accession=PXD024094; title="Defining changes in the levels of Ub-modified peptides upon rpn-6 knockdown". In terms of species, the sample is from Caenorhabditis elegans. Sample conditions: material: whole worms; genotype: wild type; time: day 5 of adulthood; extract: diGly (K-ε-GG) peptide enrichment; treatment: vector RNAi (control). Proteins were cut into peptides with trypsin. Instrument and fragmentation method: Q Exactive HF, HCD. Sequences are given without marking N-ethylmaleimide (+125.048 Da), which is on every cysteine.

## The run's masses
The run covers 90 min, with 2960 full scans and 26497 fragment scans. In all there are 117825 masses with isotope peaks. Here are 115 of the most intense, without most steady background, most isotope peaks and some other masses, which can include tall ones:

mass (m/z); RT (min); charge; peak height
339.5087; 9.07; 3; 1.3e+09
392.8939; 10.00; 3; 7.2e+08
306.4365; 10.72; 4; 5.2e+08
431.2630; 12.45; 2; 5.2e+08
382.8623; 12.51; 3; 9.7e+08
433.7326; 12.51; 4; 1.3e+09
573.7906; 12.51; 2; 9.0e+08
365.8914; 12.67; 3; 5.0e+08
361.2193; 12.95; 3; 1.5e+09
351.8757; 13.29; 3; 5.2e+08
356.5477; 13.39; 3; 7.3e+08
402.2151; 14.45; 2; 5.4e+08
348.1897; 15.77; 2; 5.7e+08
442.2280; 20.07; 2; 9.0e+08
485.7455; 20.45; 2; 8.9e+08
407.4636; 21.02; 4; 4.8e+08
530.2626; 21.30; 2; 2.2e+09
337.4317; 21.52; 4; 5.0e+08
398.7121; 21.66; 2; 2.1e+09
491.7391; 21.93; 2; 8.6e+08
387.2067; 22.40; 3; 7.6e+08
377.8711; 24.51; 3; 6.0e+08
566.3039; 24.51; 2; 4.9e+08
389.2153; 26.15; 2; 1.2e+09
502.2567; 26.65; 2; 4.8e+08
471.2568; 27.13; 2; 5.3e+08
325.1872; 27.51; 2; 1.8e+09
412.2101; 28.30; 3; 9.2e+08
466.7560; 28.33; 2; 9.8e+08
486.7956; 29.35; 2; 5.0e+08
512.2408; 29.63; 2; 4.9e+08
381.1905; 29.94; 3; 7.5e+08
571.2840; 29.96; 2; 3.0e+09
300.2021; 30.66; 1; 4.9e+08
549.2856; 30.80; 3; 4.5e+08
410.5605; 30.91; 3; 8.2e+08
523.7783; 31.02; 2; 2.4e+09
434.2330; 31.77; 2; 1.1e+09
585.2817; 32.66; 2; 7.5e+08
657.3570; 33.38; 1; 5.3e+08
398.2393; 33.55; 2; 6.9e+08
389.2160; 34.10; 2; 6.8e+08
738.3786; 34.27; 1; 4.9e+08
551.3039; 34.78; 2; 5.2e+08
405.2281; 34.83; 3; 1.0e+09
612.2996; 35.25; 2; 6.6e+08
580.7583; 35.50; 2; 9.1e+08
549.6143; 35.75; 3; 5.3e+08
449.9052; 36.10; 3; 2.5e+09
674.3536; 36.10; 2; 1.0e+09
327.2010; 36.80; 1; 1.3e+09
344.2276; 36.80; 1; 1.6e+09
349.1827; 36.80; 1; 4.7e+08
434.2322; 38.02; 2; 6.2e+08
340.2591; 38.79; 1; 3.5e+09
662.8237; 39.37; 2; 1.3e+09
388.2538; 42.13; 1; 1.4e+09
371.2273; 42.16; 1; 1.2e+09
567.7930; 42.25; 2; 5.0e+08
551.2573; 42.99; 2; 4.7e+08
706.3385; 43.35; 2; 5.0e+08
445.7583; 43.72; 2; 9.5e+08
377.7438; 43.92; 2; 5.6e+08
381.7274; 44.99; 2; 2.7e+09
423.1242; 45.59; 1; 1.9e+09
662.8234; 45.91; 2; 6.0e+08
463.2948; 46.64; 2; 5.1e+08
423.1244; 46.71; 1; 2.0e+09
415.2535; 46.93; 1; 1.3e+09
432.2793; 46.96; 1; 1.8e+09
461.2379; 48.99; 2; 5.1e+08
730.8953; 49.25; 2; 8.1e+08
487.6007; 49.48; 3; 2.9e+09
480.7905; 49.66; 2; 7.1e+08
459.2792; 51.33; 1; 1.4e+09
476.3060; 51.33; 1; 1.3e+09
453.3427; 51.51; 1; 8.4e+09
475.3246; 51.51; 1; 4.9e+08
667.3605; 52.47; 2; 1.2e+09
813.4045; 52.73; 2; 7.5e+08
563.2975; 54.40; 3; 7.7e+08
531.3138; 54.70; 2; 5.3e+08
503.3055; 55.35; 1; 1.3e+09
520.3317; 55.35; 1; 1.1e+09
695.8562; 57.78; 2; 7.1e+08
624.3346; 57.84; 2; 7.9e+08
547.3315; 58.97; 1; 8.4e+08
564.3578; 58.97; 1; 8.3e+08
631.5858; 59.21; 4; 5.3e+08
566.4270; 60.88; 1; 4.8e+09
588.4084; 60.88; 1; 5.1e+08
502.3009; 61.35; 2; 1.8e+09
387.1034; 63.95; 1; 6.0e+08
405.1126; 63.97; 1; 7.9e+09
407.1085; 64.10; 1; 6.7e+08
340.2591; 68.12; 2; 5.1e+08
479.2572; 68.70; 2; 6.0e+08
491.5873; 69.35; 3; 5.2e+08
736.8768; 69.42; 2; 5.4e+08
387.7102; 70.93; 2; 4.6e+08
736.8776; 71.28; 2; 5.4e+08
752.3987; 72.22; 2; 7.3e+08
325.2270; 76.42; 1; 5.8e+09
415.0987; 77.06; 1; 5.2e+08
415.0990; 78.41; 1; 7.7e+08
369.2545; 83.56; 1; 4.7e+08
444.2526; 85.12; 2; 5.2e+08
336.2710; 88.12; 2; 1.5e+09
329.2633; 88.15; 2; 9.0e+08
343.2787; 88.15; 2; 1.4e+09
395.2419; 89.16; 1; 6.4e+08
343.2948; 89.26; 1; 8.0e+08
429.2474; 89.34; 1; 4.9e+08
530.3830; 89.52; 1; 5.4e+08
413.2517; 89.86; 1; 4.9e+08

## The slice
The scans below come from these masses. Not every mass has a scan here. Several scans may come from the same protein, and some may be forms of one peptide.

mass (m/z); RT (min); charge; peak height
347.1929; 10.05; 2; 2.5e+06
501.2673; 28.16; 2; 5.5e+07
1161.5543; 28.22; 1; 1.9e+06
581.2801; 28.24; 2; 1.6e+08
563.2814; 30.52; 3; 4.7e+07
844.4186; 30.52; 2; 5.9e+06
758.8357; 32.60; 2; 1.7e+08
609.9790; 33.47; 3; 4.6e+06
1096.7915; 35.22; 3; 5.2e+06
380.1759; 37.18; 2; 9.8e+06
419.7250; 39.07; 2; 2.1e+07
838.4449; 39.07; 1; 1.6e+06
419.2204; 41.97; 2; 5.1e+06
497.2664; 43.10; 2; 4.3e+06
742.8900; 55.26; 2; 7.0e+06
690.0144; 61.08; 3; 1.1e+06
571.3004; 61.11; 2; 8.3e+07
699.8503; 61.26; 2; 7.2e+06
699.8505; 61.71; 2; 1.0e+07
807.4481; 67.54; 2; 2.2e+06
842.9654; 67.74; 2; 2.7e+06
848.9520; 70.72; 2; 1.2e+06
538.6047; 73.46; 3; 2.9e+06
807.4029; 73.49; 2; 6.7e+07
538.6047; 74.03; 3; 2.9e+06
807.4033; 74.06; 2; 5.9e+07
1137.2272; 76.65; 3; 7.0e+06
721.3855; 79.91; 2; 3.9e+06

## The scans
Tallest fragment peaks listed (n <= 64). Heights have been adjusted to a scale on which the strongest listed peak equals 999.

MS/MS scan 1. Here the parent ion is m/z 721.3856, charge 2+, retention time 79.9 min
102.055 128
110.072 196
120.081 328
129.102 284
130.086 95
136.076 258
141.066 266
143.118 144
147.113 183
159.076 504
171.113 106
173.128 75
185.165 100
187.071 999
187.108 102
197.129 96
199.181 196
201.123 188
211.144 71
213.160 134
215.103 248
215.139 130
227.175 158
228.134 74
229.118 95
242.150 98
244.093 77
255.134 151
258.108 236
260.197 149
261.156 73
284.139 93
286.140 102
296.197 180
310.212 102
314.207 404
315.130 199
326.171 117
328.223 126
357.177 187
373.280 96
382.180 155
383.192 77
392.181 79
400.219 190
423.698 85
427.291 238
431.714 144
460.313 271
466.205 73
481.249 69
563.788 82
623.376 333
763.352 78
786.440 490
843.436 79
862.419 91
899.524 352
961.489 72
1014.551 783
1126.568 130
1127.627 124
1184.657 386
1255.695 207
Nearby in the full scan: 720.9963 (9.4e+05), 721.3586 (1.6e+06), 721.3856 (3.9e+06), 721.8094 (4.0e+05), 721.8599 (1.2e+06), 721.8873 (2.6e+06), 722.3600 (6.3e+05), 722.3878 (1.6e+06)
Candidate sequences:
1. GEAGLDLYYSLLK 99%
Identified fragments: 147.11 (y1), 260.20 (y2), 373.28 (y3), 460.31 (y4), 623.38 (y5), 786.44 (y6), 899.52 (y7), 1014.55 (y8), 1127.63 (y9), 1184.66 (y10), 1255.70 (y11), 187.07 (b2), 258.11 (b3), 315.13 (b4), 129.10 (y1-H2O), 130.09 (y1-NH3), 159.08 (a2), 143.12 (int(GL-CO)), 171.11 (int(GL)), 173.13 (int(SL-CO)), 199.18 (int(LL-CO)), 201.12 (int(SL)), 227.18 (int(LL)), 229.12 (int(LD)), 242.15 (int(AGL)), 286.14 (int(GLD)), 296.20 (int(SLL-H2O)), 314.21 (int(SLL)), 357.18 (int(AGLD)), 392.18 (int(DLY)), 102.06 (imm. E), 136.08 (imm. Y)

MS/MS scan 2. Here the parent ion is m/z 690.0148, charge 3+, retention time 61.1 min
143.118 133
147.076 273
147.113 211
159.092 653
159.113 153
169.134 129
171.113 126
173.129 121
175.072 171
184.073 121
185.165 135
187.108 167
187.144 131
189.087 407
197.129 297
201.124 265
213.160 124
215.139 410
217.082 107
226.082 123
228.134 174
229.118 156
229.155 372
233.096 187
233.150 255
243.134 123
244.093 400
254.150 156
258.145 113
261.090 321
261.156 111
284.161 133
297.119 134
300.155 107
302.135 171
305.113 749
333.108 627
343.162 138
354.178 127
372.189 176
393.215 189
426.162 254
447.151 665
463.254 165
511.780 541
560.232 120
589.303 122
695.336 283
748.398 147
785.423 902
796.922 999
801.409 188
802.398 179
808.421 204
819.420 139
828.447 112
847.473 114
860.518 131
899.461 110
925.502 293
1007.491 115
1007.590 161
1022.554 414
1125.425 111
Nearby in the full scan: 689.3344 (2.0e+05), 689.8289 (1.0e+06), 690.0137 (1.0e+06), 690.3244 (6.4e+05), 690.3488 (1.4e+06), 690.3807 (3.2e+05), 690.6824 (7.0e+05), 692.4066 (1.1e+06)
Candidate sequences:
1. SSSVDPPEK(gg)EIPVCTLK 85%
Identified fragments: 147.11 (y1), 589.30 (y4), 785.42 (y6), 393.22 (y6++), 748.40 (y11++), 796.92 (y12++), 175.07 (b2), 244.09 (b3-H2O), 343.16 (b4-H2O), 147.08 (a2), 302.14 (int(SVD)), 695.34 (int(PPEK(gg)E)), 808.42 (int(PPEK(gg)EI))

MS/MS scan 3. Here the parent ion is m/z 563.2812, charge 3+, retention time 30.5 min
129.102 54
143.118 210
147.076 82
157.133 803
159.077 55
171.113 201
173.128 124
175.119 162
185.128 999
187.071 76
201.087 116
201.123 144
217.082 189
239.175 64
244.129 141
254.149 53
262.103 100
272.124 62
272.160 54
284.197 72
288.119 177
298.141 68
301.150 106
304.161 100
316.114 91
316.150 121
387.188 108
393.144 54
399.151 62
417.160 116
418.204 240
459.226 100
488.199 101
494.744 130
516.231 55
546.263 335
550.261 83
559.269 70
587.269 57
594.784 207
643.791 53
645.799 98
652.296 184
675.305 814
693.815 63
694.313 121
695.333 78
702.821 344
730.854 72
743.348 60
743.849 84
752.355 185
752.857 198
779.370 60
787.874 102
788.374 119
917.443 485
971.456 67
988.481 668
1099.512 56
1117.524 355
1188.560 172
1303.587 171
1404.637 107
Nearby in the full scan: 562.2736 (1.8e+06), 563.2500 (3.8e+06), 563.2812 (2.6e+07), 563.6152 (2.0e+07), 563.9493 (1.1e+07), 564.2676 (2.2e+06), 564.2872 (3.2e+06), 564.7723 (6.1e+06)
Candidate sequences:
1. IAVTDAEAK(gg)EQNER 99%
Identified fragments: 175.12 (y1), 304.16 (y2), 418.20 (y3), 546.26 (y4), 675.31 (y5), 917.44 (y6), 459.23 (y6++), 988.48 (y7), 494.74 (y7++), 1117.52 (y8), 559.27 (y8++), 1188.56 (y9), 594.78 (y9++), 1303.59 (y10), 652.30 (y10++), 1404.64 (y11), 702.82 (y11++), 752.36 (y12++), 787.87 (y13++), 185.13 (b2), 284.20 (b3), 971.46 (y7-NH3), 1099.51 (y8-H2O), 550.26 (y8-H2O++), 693.82 (y11-H2O++), 694.31 (y11-NH3++), 743.35 (y12-H2O++), 743.85 (y12-NH3++), 157.13 (a2), 143.12 (int(AV-CO)), 159.08 (int(DA-CO)), 171.11 (int(AV)), 173.13 (int(VT-CO)), 187.07 (int(DA)), 201.09 (int(AE)), 201.12 (int(VT)), 217.08 (int(TD)), 254.15 (int(AVT-H2O)), 272.12 (int(AEA)), 272.16 (int(AVT)), 288.12 (int(TDA)), 298.14 (int(VTD-H2O)), 316.11 (int(DAE)), 316.15 (int(VTD)), 387.19 (int(AVTD)), 417.16 (int(TDAE)), 752.86 (y12++ iso1), 788.37 (y13++ iso1)

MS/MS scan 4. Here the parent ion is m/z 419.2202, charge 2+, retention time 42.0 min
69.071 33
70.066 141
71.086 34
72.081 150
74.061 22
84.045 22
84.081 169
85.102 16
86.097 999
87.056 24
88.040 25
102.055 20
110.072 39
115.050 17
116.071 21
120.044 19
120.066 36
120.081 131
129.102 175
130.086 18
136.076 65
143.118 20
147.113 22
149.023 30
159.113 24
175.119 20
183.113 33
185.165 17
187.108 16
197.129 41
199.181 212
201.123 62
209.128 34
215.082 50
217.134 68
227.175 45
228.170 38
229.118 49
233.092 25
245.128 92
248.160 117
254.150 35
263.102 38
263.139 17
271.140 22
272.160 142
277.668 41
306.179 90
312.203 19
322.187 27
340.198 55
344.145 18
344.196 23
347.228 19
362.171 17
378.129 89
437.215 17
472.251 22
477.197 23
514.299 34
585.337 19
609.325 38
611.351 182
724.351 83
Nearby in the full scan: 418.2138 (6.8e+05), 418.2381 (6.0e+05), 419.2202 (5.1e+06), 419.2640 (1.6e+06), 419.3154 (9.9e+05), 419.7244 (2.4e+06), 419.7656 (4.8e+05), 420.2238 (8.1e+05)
Candidate sequences:
1. IDDFVKT 85%
Identified fragments: 120.07 (y1), 248.16 (y2), 347.23 (y3), 609.33 (y5), 724.35 (y6), 229.12 (b2), 344.15 (b3), 102.06 (y1-H2O), 201.12 (a2), 228.17 (int(VK)), 263.10 (int(DF)), 362.17 (int(DFV)), 378.13 (int(DDF)), 477.20 (int(DDFV)), 72.08 (imm. V), 74.06 (imm. T), 84.08 (imm. K-NH3), 86.10 (imm. L/I), 88.04 (imm. D), 120.08 (imm. F)

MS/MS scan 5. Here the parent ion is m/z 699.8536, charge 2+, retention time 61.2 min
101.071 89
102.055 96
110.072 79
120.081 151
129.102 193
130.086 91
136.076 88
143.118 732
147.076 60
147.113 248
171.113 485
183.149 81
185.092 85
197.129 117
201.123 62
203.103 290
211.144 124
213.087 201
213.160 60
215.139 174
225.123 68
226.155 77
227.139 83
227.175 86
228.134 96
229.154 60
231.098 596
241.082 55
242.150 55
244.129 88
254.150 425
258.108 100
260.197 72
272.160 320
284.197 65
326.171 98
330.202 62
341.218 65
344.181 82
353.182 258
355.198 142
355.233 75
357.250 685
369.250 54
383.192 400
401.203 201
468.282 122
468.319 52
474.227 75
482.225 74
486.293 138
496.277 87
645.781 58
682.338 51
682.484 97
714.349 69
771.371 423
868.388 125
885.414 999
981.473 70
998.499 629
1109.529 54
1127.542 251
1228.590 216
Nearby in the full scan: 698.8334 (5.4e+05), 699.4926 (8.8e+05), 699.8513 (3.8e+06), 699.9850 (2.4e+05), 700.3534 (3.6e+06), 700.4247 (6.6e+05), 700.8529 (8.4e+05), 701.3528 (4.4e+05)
Candidate sequences:
1. GLTEINGCEPLK 99%
Identified fragments: 147.11 (y1), 260.20 (y2), 357.25 (y3), 486.29 (y4), 714.35 (y5), 771.37 (y6), 885.41 (y7), 998.50 (y8), 1127.54 (y9), 1228.59 (y10), 171.11 (b2), 272.16 (b3), 401.20 (b4), 129.10 (y1-H2O), 130.09 (y1-NH3), 468.28 (y4-H2O), 868.39 (y7-NH3), 981.47 (y8-NH3), 1109.53 (y9-H2O), 254.15 (b3-H2O), 383.19 (b4-H2O), 496.28 (b5-H2O), 143.12 (a2), 183.15 (int(PL-CO)), 197.13 (int(LT-H2O)), 203.10 (int(TE-CO)), 211.14 (int(PL)), 213.09 (int(TE-H2O)), 215.14 (int(LT)), 228.13 (int(IN)), 231.10 (int(TE)), 326.17 (int(LTE-H2O)), 344.18 (int(LTE)), 102.06 (imm. E)

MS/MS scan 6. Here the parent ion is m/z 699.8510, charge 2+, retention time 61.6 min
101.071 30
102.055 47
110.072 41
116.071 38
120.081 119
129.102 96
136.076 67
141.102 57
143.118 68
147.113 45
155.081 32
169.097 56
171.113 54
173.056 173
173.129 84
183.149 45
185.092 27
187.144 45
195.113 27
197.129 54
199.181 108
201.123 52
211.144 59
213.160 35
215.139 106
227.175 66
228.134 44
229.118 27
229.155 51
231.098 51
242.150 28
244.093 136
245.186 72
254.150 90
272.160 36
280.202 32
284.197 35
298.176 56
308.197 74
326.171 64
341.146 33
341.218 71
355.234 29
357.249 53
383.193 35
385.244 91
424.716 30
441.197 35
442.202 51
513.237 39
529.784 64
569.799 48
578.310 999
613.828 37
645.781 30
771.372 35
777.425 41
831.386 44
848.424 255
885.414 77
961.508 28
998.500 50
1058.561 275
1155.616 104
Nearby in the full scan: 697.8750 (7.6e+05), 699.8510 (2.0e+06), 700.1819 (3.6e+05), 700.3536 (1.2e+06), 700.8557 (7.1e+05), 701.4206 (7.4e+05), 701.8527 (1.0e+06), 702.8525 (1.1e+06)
Same precursor as scan 5 and at about the same time. The peaks in common include that scan's b2, b3, y1, y3, y6, y7 and y8.
Candidate sequences:
1. GLTEINGCEPLK 90%
Identified fragments: 147.11 (y1), 357.25 (y3), 771.37 (y6), 885.41 (y7), 998.50 (y8), 171.11 (b2), 272.16 (b3), 129.10 (y1-H2O), 254.15 (b3-H2O), 383.19 (b4-H2O), 143.12 (a2), 102.06 (imm. E)

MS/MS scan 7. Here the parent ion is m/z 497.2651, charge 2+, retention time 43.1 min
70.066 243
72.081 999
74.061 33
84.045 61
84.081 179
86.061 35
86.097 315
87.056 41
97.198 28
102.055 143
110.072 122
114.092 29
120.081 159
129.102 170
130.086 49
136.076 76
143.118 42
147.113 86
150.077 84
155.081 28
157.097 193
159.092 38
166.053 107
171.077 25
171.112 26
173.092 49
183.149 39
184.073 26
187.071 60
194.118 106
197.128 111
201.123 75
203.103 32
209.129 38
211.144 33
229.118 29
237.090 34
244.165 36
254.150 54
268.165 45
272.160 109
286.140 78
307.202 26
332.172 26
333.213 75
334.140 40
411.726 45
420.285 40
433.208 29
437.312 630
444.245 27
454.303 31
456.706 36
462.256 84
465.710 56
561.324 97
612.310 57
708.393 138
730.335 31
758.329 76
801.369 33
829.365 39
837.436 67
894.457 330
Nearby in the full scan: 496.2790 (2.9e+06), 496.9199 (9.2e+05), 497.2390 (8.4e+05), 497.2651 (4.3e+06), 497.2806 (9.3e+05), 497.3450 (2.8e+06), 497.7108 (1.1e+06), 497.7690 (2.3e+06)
Candidate sequences:
1. VGEFVESVK 99%
Identified fragments: 147.11 (y1), 333.21 (y3), 462.26 (y4), 561.32 (y5), 708.39 (y6), 837.44 (y7), 894.46 (y8), 157.10 (b2), 286.14 (b3), 433.21 (b4), 130.09 (y1-NH3), 444.25 (y4-H2O), 272.16 (y5-H2O++), 730.34 (b7-H2O), 129.10 (a2), 187.07 (int(GE)), 201.12 (int(VE-CO)), 229.12 (int(VE)), 334.14 (int(GEF)), 72.08 (imm. V), 84.05 (imm. E-H2O), 84.08 (imm. K-NH3), 102.06 (imm. E), 120.08 (imm. F)

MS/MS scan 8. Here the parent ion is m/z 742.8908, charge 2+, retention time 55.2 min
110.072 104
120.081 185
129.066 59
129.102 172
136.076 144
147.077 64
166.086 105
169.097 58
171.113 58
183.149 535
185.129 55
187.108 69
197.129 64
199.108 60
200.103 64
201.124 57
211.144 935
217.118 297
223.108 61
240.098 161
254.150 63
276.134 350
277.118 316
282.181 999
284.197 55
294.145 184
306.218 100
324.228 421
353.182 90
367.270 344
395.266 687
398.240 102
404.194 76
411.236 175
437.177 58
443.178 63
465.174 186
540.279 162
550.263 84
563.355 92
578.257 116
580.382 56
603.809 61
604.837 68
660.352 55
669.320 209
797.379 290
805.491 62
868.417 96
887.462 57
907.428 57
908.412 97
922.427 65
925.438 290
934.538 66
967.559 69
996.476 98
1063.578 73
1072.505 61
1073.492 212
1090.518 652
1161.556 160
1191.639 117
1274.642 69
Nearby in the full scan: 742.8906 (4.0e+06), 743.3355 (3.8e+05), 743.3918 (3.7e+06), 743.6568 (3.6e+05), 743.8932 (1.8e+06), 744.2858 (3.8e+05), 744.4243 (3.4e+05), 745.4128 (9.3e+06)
Candidate sequences:
1. LPLAPAK(gg)EEQQF 99%
Identified fragments: 166.09 (y1), 294.15 (y2), 922.43 (y6), 1090.52 (y8), 1161.56 (y9), 1274.64 (y10), 211.14 (b2), 324.23 (b3), 395.27 (b4), 563.36 (b6), 805.49 (b7), 934.54 (b8), 1063.58 (b9), 1191.64 (b10), 660.35 (b11++), 276.13 (y2-H2O), 277.12 (y2-NH3), 404.19 (y3-H2O), 1072.51 (y8-H2O), 1073.49 (y8-NH3), 306.22 (b3-H2O), 183.15 (a2), 367.27 (a4), 169.10 (int(AP)), 185.13 (int(LA)), 282.18 (int(PLA)), 411.24 (int(PAK(gg))), 540.28 (int(PAK(gg)E)), 669.32 (int(PAK(gg)EE)), 797.38 (int(PAK(gg)EEQ)), 120.08 (imm. F)

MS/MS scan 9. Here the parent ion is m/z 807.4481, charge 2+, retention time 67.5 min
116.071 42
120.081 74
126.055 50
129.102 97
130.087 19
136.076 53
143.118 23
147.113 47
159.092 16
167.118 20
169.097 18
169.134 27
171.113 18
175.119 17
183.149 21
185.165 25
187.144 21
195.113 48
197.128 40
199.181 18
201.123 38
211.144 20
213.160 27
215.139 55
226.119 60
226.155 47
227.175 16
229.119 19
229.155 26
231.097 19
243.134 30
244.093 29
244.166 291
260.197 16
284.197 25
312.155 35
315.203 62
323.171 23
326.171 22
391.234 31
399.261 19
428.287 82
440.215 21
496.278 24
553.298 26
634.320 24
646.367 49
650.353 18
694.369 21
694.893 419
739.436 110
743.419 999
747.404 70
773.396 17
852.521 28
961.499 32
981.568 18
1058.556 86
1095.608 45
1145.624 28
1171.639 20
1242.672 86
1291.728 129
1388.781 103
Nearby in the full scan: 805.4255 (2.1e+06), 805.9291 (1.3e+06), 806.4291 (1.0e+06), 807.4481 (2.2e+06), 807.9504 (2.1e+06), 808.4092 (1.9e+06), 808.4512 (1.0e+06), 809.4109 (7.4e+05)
Candidate sequences:
1. GAPPPVNEIPVDIAPK 99%
Identified fragments: 147.11 (y1), 244.17 (y2), 315.20 (y3), 428.29 (y4), 739.44 (y7), 852.52 (y8), 981.57 (y9), 1095.61 (y10), 1291.73 (y12), 646.37 (y12++), 1388.78 (y13), 694.89 (y13++), 743.42 (y14++), 226.12 (b3), 323.17 (b4), 129.10 (y1-H2O), 130.09 (y1-NH3), 226.16 (y2-H2O), 167.12 (int(PP-CO)), 169.10 (int(AP)), 169.13 (int(PV-CO)), 183.15 (int(IP-CO)), 195.11 (int(PP)), 197.13 (int(PV)), 201.12 (int(DI-CO)), 211.14 (int(IP)), 215.14 (int(EI-CO)), 229.12 (int(DI)), 243.13 (int(EI)), 244.09 (int(NE)), 312.16 (int(PVD)), 391.23 (int(PPPV)), 440.22 (int(PVNE)), 496.28 (int(PVDIA)), 553.30 (int(PVNEI)), 634.32 (int(PPPVNE)), 650.35 (int(PPVNEI))

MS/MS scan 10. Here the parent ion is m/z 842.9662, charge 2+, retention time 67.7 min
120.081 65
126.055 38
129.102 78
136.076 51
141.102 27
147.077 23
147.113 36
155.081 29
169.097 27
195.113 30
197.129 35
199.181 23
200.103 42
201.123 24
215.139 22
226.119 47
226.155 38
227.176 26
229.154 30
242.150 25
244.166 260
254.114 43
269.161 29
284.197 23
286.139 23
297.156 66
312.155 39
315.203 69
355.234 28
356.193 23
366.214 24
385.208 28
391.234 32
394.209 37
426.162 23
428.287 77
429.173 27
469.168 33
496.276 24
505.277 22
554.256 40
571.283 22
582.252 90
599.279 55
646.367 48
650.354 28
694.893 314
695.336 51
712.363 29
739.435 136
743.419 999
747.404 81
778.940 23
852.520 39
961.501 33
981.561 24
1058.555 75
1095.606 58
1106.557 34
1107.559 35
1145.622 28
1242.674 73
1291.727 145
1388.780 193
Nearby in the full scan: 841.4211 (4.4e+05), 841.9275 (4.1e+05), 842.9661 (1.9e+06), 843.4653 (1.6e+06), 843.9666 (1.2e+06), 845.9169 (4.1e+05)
Compared with scan 9, this peptide measures about 71.04 Da heavier. Shared peaks include that scan's y8, y9, y10, y12, y12++, y13, y13++ and y14++. Shifted by that mass: scan 9's b3 to 297.16 (b4 here), b4 to 394.21 (b5 here).
Candidate sequences:
1. AGAPPPVNEIPVDIAPK 99%
Identified fragments: 147.11 (y1), 244.17 (y2), 315.20 (y3), 428.29 (y4), 739.44 (y7), 852.52 (y8), 981.56 (y9), 1095.61 (y10), 1291.73 (y12), 646.37 (y12++), 1388.78 (y13), 694.89 (y13++), 743.42 (y14++), 778.94 (y15++), 200.10 (b3), 297.16 (b4), 394.21 (b5), 129.10 (y1-H2O), 226.16 (y2-H2O), 269.16 (a4), 366.21 (a5), 141.10 (int(AP-CO)), 169.10 (int(AP)), 195.11 (int(PP)), 197.13 (int(PV)), 226.12 (int(GAP)), 312.16 (int(PVD)), 391.23 (int(PPPV)), 496.28 (int(PVDIA)), 505.28 (int(PPPVN)), 650.35 (int(PPVNEI))

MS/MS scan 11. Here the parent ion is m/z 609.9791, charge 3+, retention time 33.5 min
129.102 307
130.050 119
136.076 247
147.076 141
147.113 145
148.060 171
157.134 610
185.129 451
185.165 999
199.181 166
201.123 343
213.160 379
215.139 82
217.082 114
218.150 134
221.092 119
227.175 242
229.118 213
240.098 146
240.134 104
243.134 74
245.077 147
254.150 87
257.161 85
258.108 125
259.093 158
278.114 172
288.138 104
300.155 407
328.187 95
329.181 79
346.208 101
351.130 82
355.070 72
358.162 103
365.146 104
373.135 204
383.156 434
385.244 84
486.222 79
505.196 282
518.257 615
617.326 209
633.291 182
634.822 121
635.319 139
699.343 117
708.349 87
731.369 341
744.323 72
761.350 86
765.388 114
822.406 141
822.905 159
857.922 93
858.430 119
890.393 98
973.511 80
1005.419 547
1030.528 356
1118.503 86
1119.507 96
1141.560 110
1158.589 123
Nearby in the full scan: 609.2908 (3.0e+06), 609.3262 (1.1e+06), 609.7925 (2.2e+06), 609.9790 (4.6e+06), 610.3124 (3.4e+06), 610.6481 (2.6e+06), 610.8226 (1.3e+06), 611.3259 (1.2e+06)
Candidate sequences:
1. LADIEQQGK(gg)NVGDQAK 99%
Identified fragments: 147.11 (y1), 218.15 (y2), 346.21 (y3), 518.26 (y5), 617.33 (y6), 731.37 (y7), 973.51 (y8), 1030.53 (y9), 1158.59 (y10), 708.35 (y12++), 822.41 (y14++), 857.92 (y15++), 185.13 (b2), 300.16 (b3), 129.10 (y1-H2O), 201.12 (y2-NH3), 329.18 (y3-NH3), 1141.56 (y10-NH3), 634.82 (y11-H2O++), 635.32 (y11-NH3++), 699.34 (y12-H2O++), 157.13 (a2), 358.16 (int(DIE)), 486.22 (int(DIEQ)), 822.91 (y14++ iso1), 858.43 (y15++ iso1)

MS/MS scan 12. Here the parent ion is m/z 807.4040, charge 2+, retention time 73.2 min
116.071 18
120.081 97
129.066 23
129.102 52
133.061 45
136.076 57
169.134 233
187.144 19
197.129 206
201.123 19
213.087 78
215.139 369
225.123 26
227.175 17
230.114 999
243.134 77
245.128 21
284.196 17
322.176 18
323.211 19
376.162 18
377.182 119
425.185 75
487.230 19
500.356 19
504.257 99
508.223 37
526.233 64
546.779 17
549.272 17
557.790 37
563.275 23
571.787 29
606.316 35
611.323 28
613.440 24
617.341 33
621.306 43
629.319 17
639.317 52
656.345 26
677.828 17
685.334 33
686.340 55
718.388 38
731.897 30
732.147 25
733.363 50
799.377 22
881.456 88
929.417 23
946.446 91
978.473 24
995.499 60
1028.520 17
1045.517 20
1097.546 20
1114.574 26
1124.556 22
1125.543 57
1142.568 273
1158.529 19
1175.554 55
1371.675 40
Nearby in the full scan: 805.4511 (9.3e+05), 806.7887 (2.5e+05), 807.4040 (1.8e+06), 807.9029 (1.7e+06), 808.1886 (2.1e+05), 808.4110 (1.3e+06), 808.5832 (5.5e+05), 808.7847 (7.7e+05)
Candidate sequences:
1. EIPVCTLK(gg)NFPN 99%
Identified fragments: 133.06 (y1), 230.11 (y2), 377.18 (y3), 733.36 (y5), 1175.55 (y8), 1371.68 (y10), 686.34 (y10++), 243.13 (b2), 213.09 (y2-NH3), 1158.53 (y8-NH3), 677.83 (y10-NH3++), 225.12 (b2-H2O), 322.18 (b3-H2O), 215.14 (a2), 169.13 (int(PV-CO)), 197.13 (int(PV)), 245.13 (int(FP)), 425.19 (int(PVC)), 504.26 (int(K(gg)NF)), 526.23 (int(PVCT)), 617.34 (int(LK(gg)NF)), 639.32 (int(PVCTL)), 685.33 (int(CTLK(gg))), 881.46 (int(PVCTLK(gg))), 120.08 (imm. F)

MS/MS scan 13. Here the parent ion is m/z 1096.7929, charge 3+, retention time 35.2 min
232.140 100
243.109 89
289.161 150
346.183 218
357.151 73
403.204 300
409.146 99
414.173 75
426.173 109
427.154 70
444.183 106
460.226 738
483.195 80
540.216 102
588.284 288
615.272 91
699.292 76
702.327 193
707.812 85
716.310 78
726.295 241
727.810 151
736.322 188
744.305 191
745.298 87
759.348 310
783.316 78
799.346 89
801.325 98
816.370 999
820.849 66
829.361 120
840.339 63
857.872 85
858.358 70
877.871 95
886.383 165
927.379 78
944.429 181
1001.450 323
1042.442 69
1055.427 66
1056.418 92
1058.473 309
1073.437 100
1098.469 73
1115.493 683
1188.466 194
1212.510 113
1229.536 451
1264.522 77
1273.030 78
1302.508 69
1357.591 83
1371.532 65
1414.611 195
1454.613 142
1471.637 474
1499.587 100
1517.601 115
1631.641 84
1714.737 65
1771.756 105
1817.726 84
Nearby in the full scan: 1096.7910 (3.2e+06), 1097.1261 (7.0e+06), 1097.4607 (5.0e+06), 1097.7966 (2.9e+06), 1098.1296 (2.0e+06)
Candidate sequences:
1. GGSGGQGGWGGSQDGGSQGGWGGQNGGGQGGNQGGGGGR 99%
Identified fragments: 232.14 (y2), 289.16 (y3), 346.18 (y4), 403.20 (y5), 460.23 (y6), 588.28 (y7), 702.33 (y8), 759.35 (y9), 816.37 (y10), 944.43 (y11), 1001.45 (y12), 1058.47 (y13), 1115.49 (y14), 1229.54 (y15), 615.27 (y15++), 1357.59 (y16), 1414.61 (y17), 707.81 (y17++), 1471.64 (y18), 736.32 (y18++), 829.36 (y19++), 1714.74 (y20), 857.87 (y20++), 1771.76 (y21), 886.38 (y21++), 1273.03 (y30++), 444.18 (b6), 744.31 (b9), 801.33 (b10), 1073.44 (b13), 1188.47 (b14), 1302.51 (b16), 1517.60 (b18), 1631.64 (b20), 1817.73 (b21), 799.35 (y10-NH3), 1098.47 (y14-NH3), 1212.51 (y15-NH3), 699.29 (y17-NH3++), 1454.61 (y18-NH3), 727.81 (y18-NH3++), 820.85 (y19-NH3++), 877.87 (y21-NH3++), 1042.44 (y25-NH3++), 1264.52 (y30-NH3++), 426.17 (b6-H2O), 427.15 (b6-NH3), 483.20 (b7-H2O), 540.22 (b8-H2O), 726.30 (b9-H2O), 783.32 (b10-H2O), 840.34 (b11-H2O), 1055.43 (b13-H2O), 1056.42 (b13-NH3), 1371.53 (b17-H2O), 1499.59 (b18-H2O), 716.31 (a9), 243.11 (int(QN)), 357.15 (int(GGQN))

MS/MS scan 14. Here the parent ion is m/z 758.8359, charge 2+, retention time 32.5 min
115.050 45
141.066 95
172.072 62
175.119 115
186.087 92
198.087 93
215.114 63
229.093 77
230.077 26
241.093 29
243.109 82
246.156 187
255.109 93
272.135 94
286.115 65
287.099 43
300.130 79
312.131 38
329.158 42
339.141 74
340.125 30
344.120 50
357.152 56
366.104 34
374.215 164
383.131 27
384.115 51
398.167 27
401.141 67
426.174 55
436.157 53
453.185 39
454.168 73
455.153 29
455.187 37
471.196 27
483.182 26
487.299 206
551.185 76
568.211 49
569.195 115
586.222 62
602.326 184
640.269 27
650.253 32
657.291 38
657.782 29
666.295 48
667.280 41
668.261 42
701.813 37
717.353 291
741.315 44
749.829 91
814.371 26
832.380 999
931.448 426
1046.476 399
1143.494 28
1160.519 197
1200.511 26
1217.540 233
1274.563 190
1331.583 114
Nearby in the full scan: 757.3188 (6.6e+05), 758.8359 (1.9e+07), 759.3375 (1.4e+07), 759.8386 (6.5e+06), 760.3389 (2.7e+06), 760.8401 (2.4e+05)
Candidate sequences:
1. QGGGGAGGSEEQ(deam)SAPAR 60%
Identified fragments: 175.12 (y1), 246.16 (y2), 1160.52 (y12), 1217.54 (y13), 1274.56 (y14), 1331.58 (y15), 666.30 (y15++), 186.09 (b2), 243.11 (b3), 300.13 (b4), 357.15 (b5), 1143.49 (y12-NH3), 1200.51 (y13-NH3), 657.29 (y15-H2O++), 657.78 (y15-NH3++), 339.14 (b5-H2O), 340.13 (b5-NH3), 215.11 (a3), 272.14 (a4), 329.16 (a5), 749.83 (precursor-H2O++), 172.07 (int(GGG)), 229.09 (int(GGGG))

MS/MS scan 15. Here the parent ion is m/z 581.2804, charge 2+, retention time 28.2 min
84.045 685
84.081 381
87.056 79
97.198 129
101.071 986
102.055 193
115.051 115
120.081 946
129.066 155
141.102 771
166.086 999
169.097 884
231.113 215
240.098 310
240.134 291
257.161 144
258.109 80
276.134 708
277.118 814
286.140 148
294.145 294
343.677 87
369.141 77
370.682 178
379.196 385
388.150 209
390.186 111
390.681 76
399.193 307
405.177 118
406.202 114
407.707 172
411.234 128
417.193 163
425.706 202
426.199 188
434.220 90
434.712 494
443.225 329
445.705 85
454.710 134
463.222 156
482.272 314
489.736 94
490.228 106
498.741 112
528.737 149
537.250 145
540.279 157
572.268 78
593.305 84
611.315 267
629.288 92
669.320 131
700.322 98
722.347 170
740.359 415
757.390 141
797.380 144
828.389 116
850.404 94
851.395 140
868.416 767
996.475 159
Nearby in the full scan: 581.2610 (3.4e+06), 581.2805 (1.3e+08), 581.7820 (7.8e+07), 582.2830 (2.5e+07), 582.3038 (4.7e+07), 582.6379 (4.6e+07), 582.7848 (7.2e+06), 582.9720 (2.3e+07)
Against scan 8, the neutral mass is about 323.22 Da lighter. The peaks in common include scan 8's y1 and y2. Shifted by that mass: that scan's b6 to 240.13 (b3 here), b7 to 482.27 (b4 here), b8 to 611.32 (b5 here), b9 to 740.36 (b6 here), b10 to 868.42 (b7 here).
Candidate sequences:
1. APAK(gg)EEQQF 95%
Identified fragments: 166.09 (y1), 294.15 (y2), 169.10 (b2), 240.13 (b3), 482.27 (b4), 611.32 (b5), 740.36 (b6), 370.68 (b6++), 868.42 (b7), 434.71 (b7++), 996.48 (b8), 498.74 (b8++), 276.13 (y2-H2O), 277.12 (y2-NH3), 405.18 (y3-NH3), 537.25 (y8-NH3++), 593.31 (b5-H2O), 722.35 (b6-H2O), 850.40 (b7-H2O), 851.40 (b7-NH3), 425.71 (b7-H2O++), 426.20 (b7-NH3++), 489.74 (b8-H2O++), 490.23 (b8-NH3++), 141.10 (a2), 240.10 (int(EQ-H2O)), 258.11 (int(EQ)), 411.23 (int(PAK(gg))), 443.23 (int(AK(gg)E)), 540.28 (int(PAK(gg)E)), 572.27 (int(AK(gg)EE)), 629.29 (int(K(gg)EEQ)), 669.32 (int(PAK(gg)EE)), 797.38 (int(PAK(gg)EEQ)), 84.05 (imm. E-H2O), 101.07 (imm. Q), 102.06 (imm. E), 120.08 (imm. F)

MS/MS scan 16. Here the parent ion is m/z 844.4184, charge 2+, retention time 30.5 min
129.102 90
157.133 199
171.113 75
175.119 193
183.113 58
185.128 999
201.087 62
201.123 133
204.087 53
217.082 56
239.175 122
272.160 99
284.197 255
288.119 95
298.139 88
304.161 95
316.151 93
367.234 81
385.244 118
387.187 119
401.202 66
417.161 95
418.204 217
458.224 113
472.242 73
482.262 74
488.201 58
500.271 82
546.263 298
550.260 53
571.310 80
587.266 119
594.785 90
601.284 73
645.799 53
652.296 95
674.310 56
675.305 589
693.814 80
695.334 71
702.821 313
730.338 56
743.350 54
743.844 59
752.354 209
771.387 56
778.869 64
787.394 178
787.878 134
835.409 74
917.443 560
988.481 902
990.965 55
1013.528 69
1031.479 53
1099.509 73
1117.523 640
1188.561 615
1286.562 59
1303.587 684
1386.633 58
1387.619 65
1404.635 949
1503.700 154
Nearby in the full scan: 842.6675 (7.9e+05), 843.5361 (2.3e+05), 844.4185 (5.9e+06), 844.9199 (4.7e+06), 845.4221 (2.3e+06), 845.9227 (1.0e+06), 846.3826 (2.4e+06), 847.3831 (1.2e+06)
Same neutral mass as scan 3, in a different charge state and at about the same time. Recurring here: that scan's y9, y9++, y10, y10++, y11, y11++, y12++ and y13++.
Candidate sequences:
1. IAVTDAEAK(gg)EQNER 99%
Identified fragments: 175.12 (y1), 304.16 (y2), 418.20 (y3), 546.26 (y4), 675.31 (y5), 917.44 (y6), 988.48 (y7), 1117.52 (y8), 1188.56 (y9), 594.79 (y9++), 1303.59 (y10), 652.30 (y10++), 1404.64 (y11), 702.82 (y11++), 1503.70 (y12), 752.35 (y12++), 787.88 (y13++), 185.13 (b2), 284.20 (b3), 385.24 (b4), 500.27 (b5), 571.31 (b6), 771.39 (b8), 1013.53 (b9), 1099.51 (y8-H2O), 550.26 (y8-H2O++), 1286.56 (y10-NH3), 1386.63 (y11-H2O), 1387.62 (y11-NH3), 693.81 (y11-H2O++), 743.35 (y12-H2O++), 743.84 (y12-NH3++), 778.87 (y13-H2O++), 367.23 (b4-H2O), 482.26 (b5-H2O), 157.13 (a2), 835.41 (precursor-H2O++), 171.11 (int(AV)), 183.11 (int(VT-H2O)), 201.09 (int(AE)), 201.12 (int(VT)), 217.08 (int(TD)), 272.16 (int(AVT)), 288.12 (int(TDA)), 298.14 (int(VTD-H2O)), 316.15 (int(VTD)), 387.19 (int(AVTD)), 417.16 (int(TDAE))

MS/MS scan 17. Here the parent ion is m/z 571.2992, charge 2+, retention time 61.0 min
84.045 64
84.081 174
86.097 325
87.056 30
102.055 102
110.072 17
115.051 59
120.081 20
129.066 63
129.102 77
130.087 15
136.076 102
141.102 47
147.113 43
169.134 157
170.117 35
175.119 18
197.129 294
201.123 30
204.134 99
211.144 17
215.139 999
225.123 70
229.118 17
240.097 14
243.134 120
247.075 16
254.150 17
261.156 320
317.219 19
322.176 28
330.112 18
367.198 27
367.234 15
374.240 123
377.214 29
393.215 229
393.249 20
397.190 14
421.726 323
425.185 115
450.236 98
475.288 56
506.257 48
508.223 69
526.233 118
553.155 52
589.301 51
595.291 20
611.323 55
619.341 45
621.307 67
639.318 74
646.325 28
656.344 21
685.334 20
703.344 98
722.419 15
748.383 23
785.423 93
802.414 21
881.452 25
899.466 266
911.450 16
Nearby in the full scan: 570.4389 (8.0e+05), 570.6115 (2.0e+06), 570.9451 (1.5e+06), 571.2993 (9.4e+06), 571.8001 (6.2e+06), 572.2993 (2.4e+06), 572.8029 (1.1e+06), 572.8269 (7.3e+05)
Compared with scan 12, the neutral mass is about 472.21 Da lighter. Recurring here: scan 12's b2. Shifted by that mass, divided by the ion's charge: scan 12's y5 to 261.16 (y2 here), y8 to 703.34 (y5 here), y10 to 899.47 (y7 here), y10++ to 450.24 (y7++ here).
Candidate sequences:
1. EIPVCTLKN 99%
Identified fragments: 261.16 (y2), 374.24 (y3), 475.29 (y4), 703.34 (y5), 802.41 (y6), 899.47 (y7), 450.24 (y7++), 243.13 (b2), 881.45 (b7), 115.05 (y1-H2O), 685.33 (y5-H2O), 225.12 (b2-H2O), 322.18 (b3-H2O), 102.06 (a1), 215.14 (a2), 169.13 (int(PV-CO)), 197.13 (int(PV)), 211.14 (int(IP)), 330.11 (int(CT)), 425.19 (int(PVC)), 526.23 (int(PVCT)), 639.32 (int(PVCTL)), 84.05 (imm. E-H2O), 84.08 (imm. K-NH3), 86.10 (imm. L/I), 87.06 (imm. N)

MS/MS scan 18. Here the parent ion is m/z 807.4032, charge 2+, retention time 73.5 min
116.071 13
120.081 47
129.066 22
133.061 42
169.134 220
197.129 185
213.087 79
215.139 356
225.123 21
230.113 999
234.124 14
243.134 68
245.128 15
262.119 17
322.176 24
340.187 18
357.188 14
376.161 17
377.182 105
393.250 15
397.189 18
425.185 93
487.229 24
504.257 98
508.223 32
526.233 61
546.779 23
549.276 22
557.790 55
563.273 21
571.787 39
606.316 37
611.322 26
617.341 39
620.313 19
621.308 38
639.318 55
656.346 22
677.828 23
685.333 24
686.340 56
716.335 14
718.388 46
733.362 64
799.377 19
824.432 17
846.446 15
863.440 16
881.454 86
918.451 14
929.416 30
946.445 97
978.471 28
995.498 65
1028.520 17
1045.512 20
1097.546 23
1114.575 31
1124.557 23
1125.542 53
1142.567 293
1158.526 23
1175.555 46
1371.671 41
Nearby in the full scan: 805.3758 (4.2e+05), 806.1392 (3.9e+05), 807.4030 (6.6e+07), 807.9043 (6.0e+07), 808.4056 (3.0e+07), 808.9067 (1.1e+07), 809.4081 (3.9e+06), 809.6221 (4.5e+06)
The same precursor as scan 12 and at about the same time. The peaks in common include scan 12's b2, y1, y2, y3, y5, y8, y10 and y10++.
Candidate sequences:
1. EIPVCTLK(gg)NFPN 99%
Identified fragments: 133.06 (y1), 230.11 (y2), 377.18 (y3), 733.36 (y5), 846.45 (y6), 1175.56 (y8), 1371.67 (y10), 686.34 (y10++), 243.13 (b2), 340.19 (b3), 213.09 (y2-NH3), 716.34 (y5-NH3), 1158.53 (y8-NH3), 677.83 (y10-NH3++), 225.12 (b2-H2O), 322.18 (b3-H2O), 863.44 (b7-H2O), 215.14 (a2), 169.13 (int(PV-CO)), 197.13 (int(PV)), 234.12 (int(NF-CO)), 245.13 (int(FP)), 262.12 (int(NF)), 357.19 (int(K(gg)N)), 425.19 (int(PVC)), 504.26 (int(K(gg)NF)), 526.23 (int(PVCT)), 617.34 (int(LK(gg)NF)), 639.32 (int(PVCTL)), 685.33 (int(CTLK(gg))), 881.45 (int(PVCTLK(gg))), 120.08 (imm. F)

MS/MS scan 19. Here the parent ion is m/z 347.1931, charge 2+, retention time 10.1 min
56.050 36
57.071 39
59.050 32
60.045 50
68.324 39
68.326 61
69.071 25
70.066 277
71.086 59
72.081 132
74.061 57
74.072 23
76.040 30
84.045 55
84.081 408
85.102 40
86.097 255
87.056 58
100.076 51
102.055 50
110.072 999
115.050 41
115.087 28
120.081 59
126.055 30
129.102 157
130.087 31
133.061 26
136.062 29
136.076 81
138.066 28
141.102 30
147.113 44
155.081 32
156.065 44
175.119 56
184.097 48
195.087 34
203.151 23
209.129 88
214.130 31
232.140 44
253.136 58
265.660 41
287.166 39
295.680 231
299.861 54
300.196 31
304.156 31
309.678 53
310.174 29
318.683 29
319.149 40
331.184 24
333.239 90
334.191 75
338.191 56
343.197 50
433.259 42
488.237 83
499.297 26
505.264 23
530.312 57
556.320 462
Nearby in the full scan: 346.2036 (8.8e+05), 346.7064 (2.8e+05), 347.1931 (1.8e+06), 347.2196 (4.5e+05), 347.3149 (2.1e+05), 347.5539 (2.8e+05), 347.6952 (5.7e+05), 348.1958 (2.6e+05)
Candidate sequences:
1. HGRPGIG 95%
Identified fragments: 76.04 (y1), 343.20 (y4), 499.30 (y5), 556.32 (y6), 195.09 (b2), 505.26 (b5), 253.14 (b5++), 309.68 (b6++), 488.24 (b5-NH3), 338.19 (precursor-H2O++), 155.08 (int(PG)), 214.13 (int(GR)), 70.07 (imm. P), 86.10 (imm. L/I), 110.07 (imm. H)

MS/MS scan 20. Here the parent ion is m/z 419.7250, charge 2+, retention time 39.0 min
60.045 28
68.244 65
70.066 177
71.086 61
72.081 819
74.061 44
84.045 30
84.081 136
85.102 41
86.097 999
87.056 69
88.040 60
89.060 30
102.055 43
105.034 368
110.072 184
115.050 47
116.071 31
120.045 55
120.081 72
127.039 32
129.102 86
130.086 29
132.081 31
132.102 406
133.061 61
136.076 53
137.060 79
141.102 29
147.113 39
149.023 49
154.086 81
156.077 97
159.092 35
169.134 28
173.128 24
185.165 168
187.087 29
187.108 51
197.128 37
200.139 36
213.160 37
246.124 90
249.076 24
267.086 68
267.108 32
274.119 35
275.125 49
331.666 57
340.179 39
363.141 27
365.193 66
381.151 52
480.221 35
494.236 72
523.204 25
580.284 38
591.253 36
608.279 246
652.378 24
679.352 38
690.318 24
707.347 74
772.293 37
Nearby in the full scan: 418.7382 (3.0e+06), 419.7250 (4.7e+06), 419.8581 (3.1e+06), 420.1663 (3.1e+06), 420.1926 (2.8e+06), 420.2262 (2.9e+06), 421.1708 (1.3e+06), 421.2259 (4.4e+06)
Candidate sequences:
1. NIHENVL 85%
Identified fragments: 132.10 (y1), 365.19 (b3), 494.24 (b4), 608.28 (b5), 707.35 (b6), 213.16 (y2-H2O), 591.25 (b5-NH3), 690.32 (b6-NH3), 87.06 (a1), 200.14 (a2), 580.28 (a5), 679.35 (a6), 267.11 (int(HE)), 363.14 (int(HEN-H2O)), 381.15 (int(HEN)), 480.22 (int(HENV)), 72.08 (imm. V), 84.05 (imm. E-H2O), 86.10 (imm. L/I), 102.06 (imm. E), 110.07 (imm. H)

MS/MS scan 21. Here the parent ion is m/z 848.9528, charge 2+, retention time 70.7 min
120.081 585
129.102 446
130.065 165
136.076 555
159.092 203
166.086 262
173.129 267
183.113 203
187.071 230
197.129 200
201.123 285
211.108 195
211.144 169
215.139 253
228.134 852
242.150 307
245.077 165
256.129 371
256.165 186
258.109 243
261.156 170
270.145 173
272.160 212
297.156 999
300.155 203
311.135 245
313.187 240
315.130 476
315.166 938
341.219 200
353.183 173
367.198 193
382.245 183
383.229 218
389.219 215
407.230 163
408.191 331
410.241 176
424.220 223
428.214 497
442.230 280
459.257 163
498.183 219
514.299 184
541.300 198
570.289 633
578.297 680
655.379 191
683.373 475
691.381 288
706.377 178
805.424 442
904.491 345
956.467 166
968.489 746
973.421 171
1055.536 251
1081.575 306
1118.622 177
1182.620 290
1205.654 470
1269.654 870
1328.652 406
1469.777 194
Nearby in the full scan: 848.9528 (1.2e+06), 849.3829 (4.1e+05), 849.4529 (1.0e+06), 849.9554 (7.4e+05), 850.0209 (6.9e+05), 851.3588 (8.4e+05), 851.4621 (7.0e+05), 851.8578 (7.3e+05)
Candidate sequences:
1. LNSISTLYNIGLM(ox)NK 99%
Identified fragments: 261.16 (y2), 408.19 (y3), 578.30 (y5), 691.38 (y6), 805.42 (y7), 968.49 (y8), 1081.58 (y9), 1182.62 (y10), 1269.65 (y11), 1469.78 (y13), 228.13 (b2), 315.17 (b3), 129.10 (y1-H2O), 514.30 (y5-CH4SO), 904.49 (y8-CH4SO), 1118.62 (y10-CH4SO), 1205.65 (y11-CH4SO), 211.11 (b2-NH3), 297.16 (b3-H2O), 410.24 (b4-H2O), 136.08 (imm. Y)

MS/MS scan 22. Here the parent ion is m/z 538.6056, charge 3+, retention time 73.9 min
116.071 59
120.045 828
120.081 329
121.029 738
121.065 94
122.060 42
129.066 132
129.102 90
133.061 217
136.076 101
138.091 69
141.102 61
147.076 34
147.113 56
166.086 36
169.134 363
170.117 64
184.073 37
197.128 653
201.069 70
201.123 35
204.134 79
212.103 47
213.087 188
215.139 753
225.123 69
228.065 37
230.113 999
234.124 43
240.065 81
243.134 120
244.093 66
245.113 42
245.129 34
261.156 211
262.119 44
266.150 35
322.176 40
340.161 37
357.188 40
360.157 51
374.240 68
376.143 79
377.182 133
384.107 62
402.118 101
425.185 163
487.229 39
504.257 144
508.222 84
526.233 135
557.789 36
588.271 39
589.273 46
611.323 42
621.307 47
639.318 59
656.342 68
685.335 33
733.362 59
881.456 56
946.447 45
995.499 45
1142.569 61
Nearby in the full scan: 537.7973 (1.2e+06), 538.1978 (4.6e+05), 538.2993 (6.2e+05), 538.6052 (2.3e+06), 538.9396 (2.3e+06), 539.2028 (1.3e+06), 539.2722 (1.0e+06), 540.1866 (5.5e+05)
Same neutral mass as scan 12, in a different charge state. Recurring here: that scan's b2, y1, y2, y3 and y5.
Candidate sequences:
1. EIPVCTLK(gg)NFPN 99%
Identified fragments: 133.06 (y1), 230.11 (y2), 377.18 (y3), 733.36 (y5), 243.13 (b2), 212.10 (y2-H2O), 213.09 (y2-NH3), 360.16 (y3-NH3), 225.12 (b2-H2O), 322.18 (b3-H2O), 215.14 (a2), 425.19 (int(PVC)), 504.26 (int(K(gg)NF)), 526.23 (int(PVCT)), 639.32 (int(PVCTL)), 685.34 (int(CTLK(gg))), 881.46 (int(PVCTLK(gg))), 120.08 (imm. F)

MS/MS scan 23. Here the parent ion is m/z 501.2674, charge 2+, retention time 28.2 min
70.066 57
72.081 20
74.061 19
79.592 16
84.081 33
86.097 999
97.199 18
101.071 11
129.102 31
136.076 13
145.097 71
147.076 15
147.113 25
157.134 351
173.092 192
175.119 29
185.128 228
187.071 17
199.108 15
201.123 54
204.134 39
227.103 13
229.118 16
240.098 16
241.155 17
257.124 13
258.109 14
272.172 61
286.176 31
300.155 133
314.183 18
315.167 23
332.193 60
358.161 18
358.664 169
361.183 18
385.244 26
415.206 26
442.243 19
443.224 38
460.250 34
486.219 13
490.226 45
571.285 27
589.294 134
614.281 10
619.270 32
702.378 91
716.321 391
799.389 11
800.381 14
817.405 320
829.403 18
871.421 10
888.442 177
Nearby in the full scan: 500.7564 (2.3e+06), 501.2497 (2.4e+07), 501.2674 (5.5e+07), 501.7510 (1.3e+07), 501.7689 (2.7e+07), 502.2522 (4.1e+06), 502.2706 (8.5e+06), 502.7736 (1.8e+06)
Compared with scan 11, the neutral mass is about 826.40 Da lighter. Shared peaks include that scan's b2, b3 and y1. Moved by the same mass: scan 11's y9 to 204.13 (y2 here), y10 to 332.19 (y3 here).
Candidate sequences:
1. LADIEQQGK 99%
Identified fragments: 147.11 (y1), 204.13 (y2), 332.19 (y3), 460.25 (y4), 589.29 (y5), 702.38 (y6), 817.41 (y7), 888.44 (y8), 185.13 (b2), 300.16 (b3), 129.10 (y1-H2O), 314.18 (y3-H2O), 315.17 (y3-NH3), 442.24 (y4-H2O), 443.22 (y4-NH3), 571.29 (y5-H2O), 799.39 (y7-H2O), 800.38 (y7-NH3), 871.42 (y8-NH3), 157.13 (a2), 187.07 (int(AD)), 201.12 (int(DI-CO)), 229.12 (int(DI)), 240.10 (int(EQ-H2O)), 257.12 (int(QQ)), 258.11 (int(EQ)), 358.16 (int(DIE)), 486.22 (int(DIEQ)), 84.08 (imm. K-NH3), 86.10 (imm. L/I), 101.07 (imm. Q)

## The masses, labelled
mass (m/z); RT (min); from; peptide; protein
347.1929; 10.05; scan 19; HGRPGIG; rps-15
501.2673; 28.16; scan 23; LADIEQQGK; lro-1
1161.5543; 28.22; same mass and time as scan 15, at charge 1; APAK(gg)EEQQF; lro-1
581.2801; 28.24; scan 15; APAK(gg)EEQQF; lro-1
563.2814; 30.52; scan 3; IAVTDAEAK(gg)EQNER; uba-1
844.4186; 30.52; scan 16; IAVTDAEAK(gg)EQNER; uba-1
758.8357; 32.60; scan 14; QGGGGAGGSEEQ(deam)SAPAR (uncertain); egl-45, if the peptide is right
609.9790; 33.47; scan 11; LADIEQQGK(gg)NVGDQAK; lro-1
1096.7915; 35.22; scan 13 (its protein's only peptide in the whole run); GGSGGQGGWGGSQDGGSQGGWGGQNGGGQGGNQGGGGGR; grsp-2 (rests on one peptide)
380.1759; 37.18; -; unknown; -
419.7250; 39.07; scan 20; NIHENVL; DUF19 domain-containing protein (O17891)
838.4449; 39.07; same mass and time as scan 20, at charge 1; NIHENVL; DUF19 domain-containing protein (O17891)
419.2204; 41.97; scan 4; IDDFVKT; lro-1
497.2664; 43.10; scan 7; VGEFVESVK; lro-1
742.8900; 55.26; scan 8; LPLAPAK(gg)EEQQF; lro-1
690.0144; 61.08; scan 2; SSSVDPPEK(gg)EIPVCTLK; uba-1
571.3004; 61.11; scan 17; EIPVCTLKN; uba-1
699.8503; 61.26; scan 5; GLTEINGCEPLK; uba-1
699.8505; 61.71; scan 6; GLTEINGCEPLK; uba-1
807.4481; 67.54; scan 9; GAPPPVNEIPVDIAPK; lro-1
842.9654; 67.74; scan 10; AGAPPPVNEIPVDIAPK; lro-1
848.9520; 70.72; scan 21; LNSISTLYNIGLM(ox)NK; DUF19 domain-containing protein (O17891)
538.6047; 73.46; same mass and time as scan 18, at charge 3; EIPVCTLK(gg)NFPN; uba-1
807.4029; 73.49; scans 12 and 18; EIPVCTLK(gg)NFPN; uba-1
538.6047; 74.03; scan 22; EIPVCTLK(gg)NFPN; uba-1
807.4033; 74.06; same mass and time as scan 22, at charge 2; EIPVCTLK(gg)NFPN; uba-1
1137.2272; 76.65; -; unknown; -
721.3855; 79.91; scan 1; GEAGLDLYYSLLK; DUF19 domain-containing protein (O17891)

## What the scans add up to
- Scans 1, 20 and 21: 3 peptides of DUF19 domain-containing protein (CELE_F55B11.2, O17891). These scans cover residues 60-74, 144-150 and 189-201 of its 220 residues.
- Scans 2, 3, 5, 6, 12, 16, 17, 18 and 22: 5 peptides of E1 ubiquitin-activating enzyme (uba-1, Q27481). These scans cover residues 307-318, 668-688 and 857-870 of its 1113 residues.
- Scans 4, 7, 8, 9, 10, 11, 15 and 23: 8 peptides of Lysosome-Related Organelle protein (lro-1, Q23179). These scans cover residues 112-120, 134-140, 243-258, 312-328 and 403-414 of its 414 residues.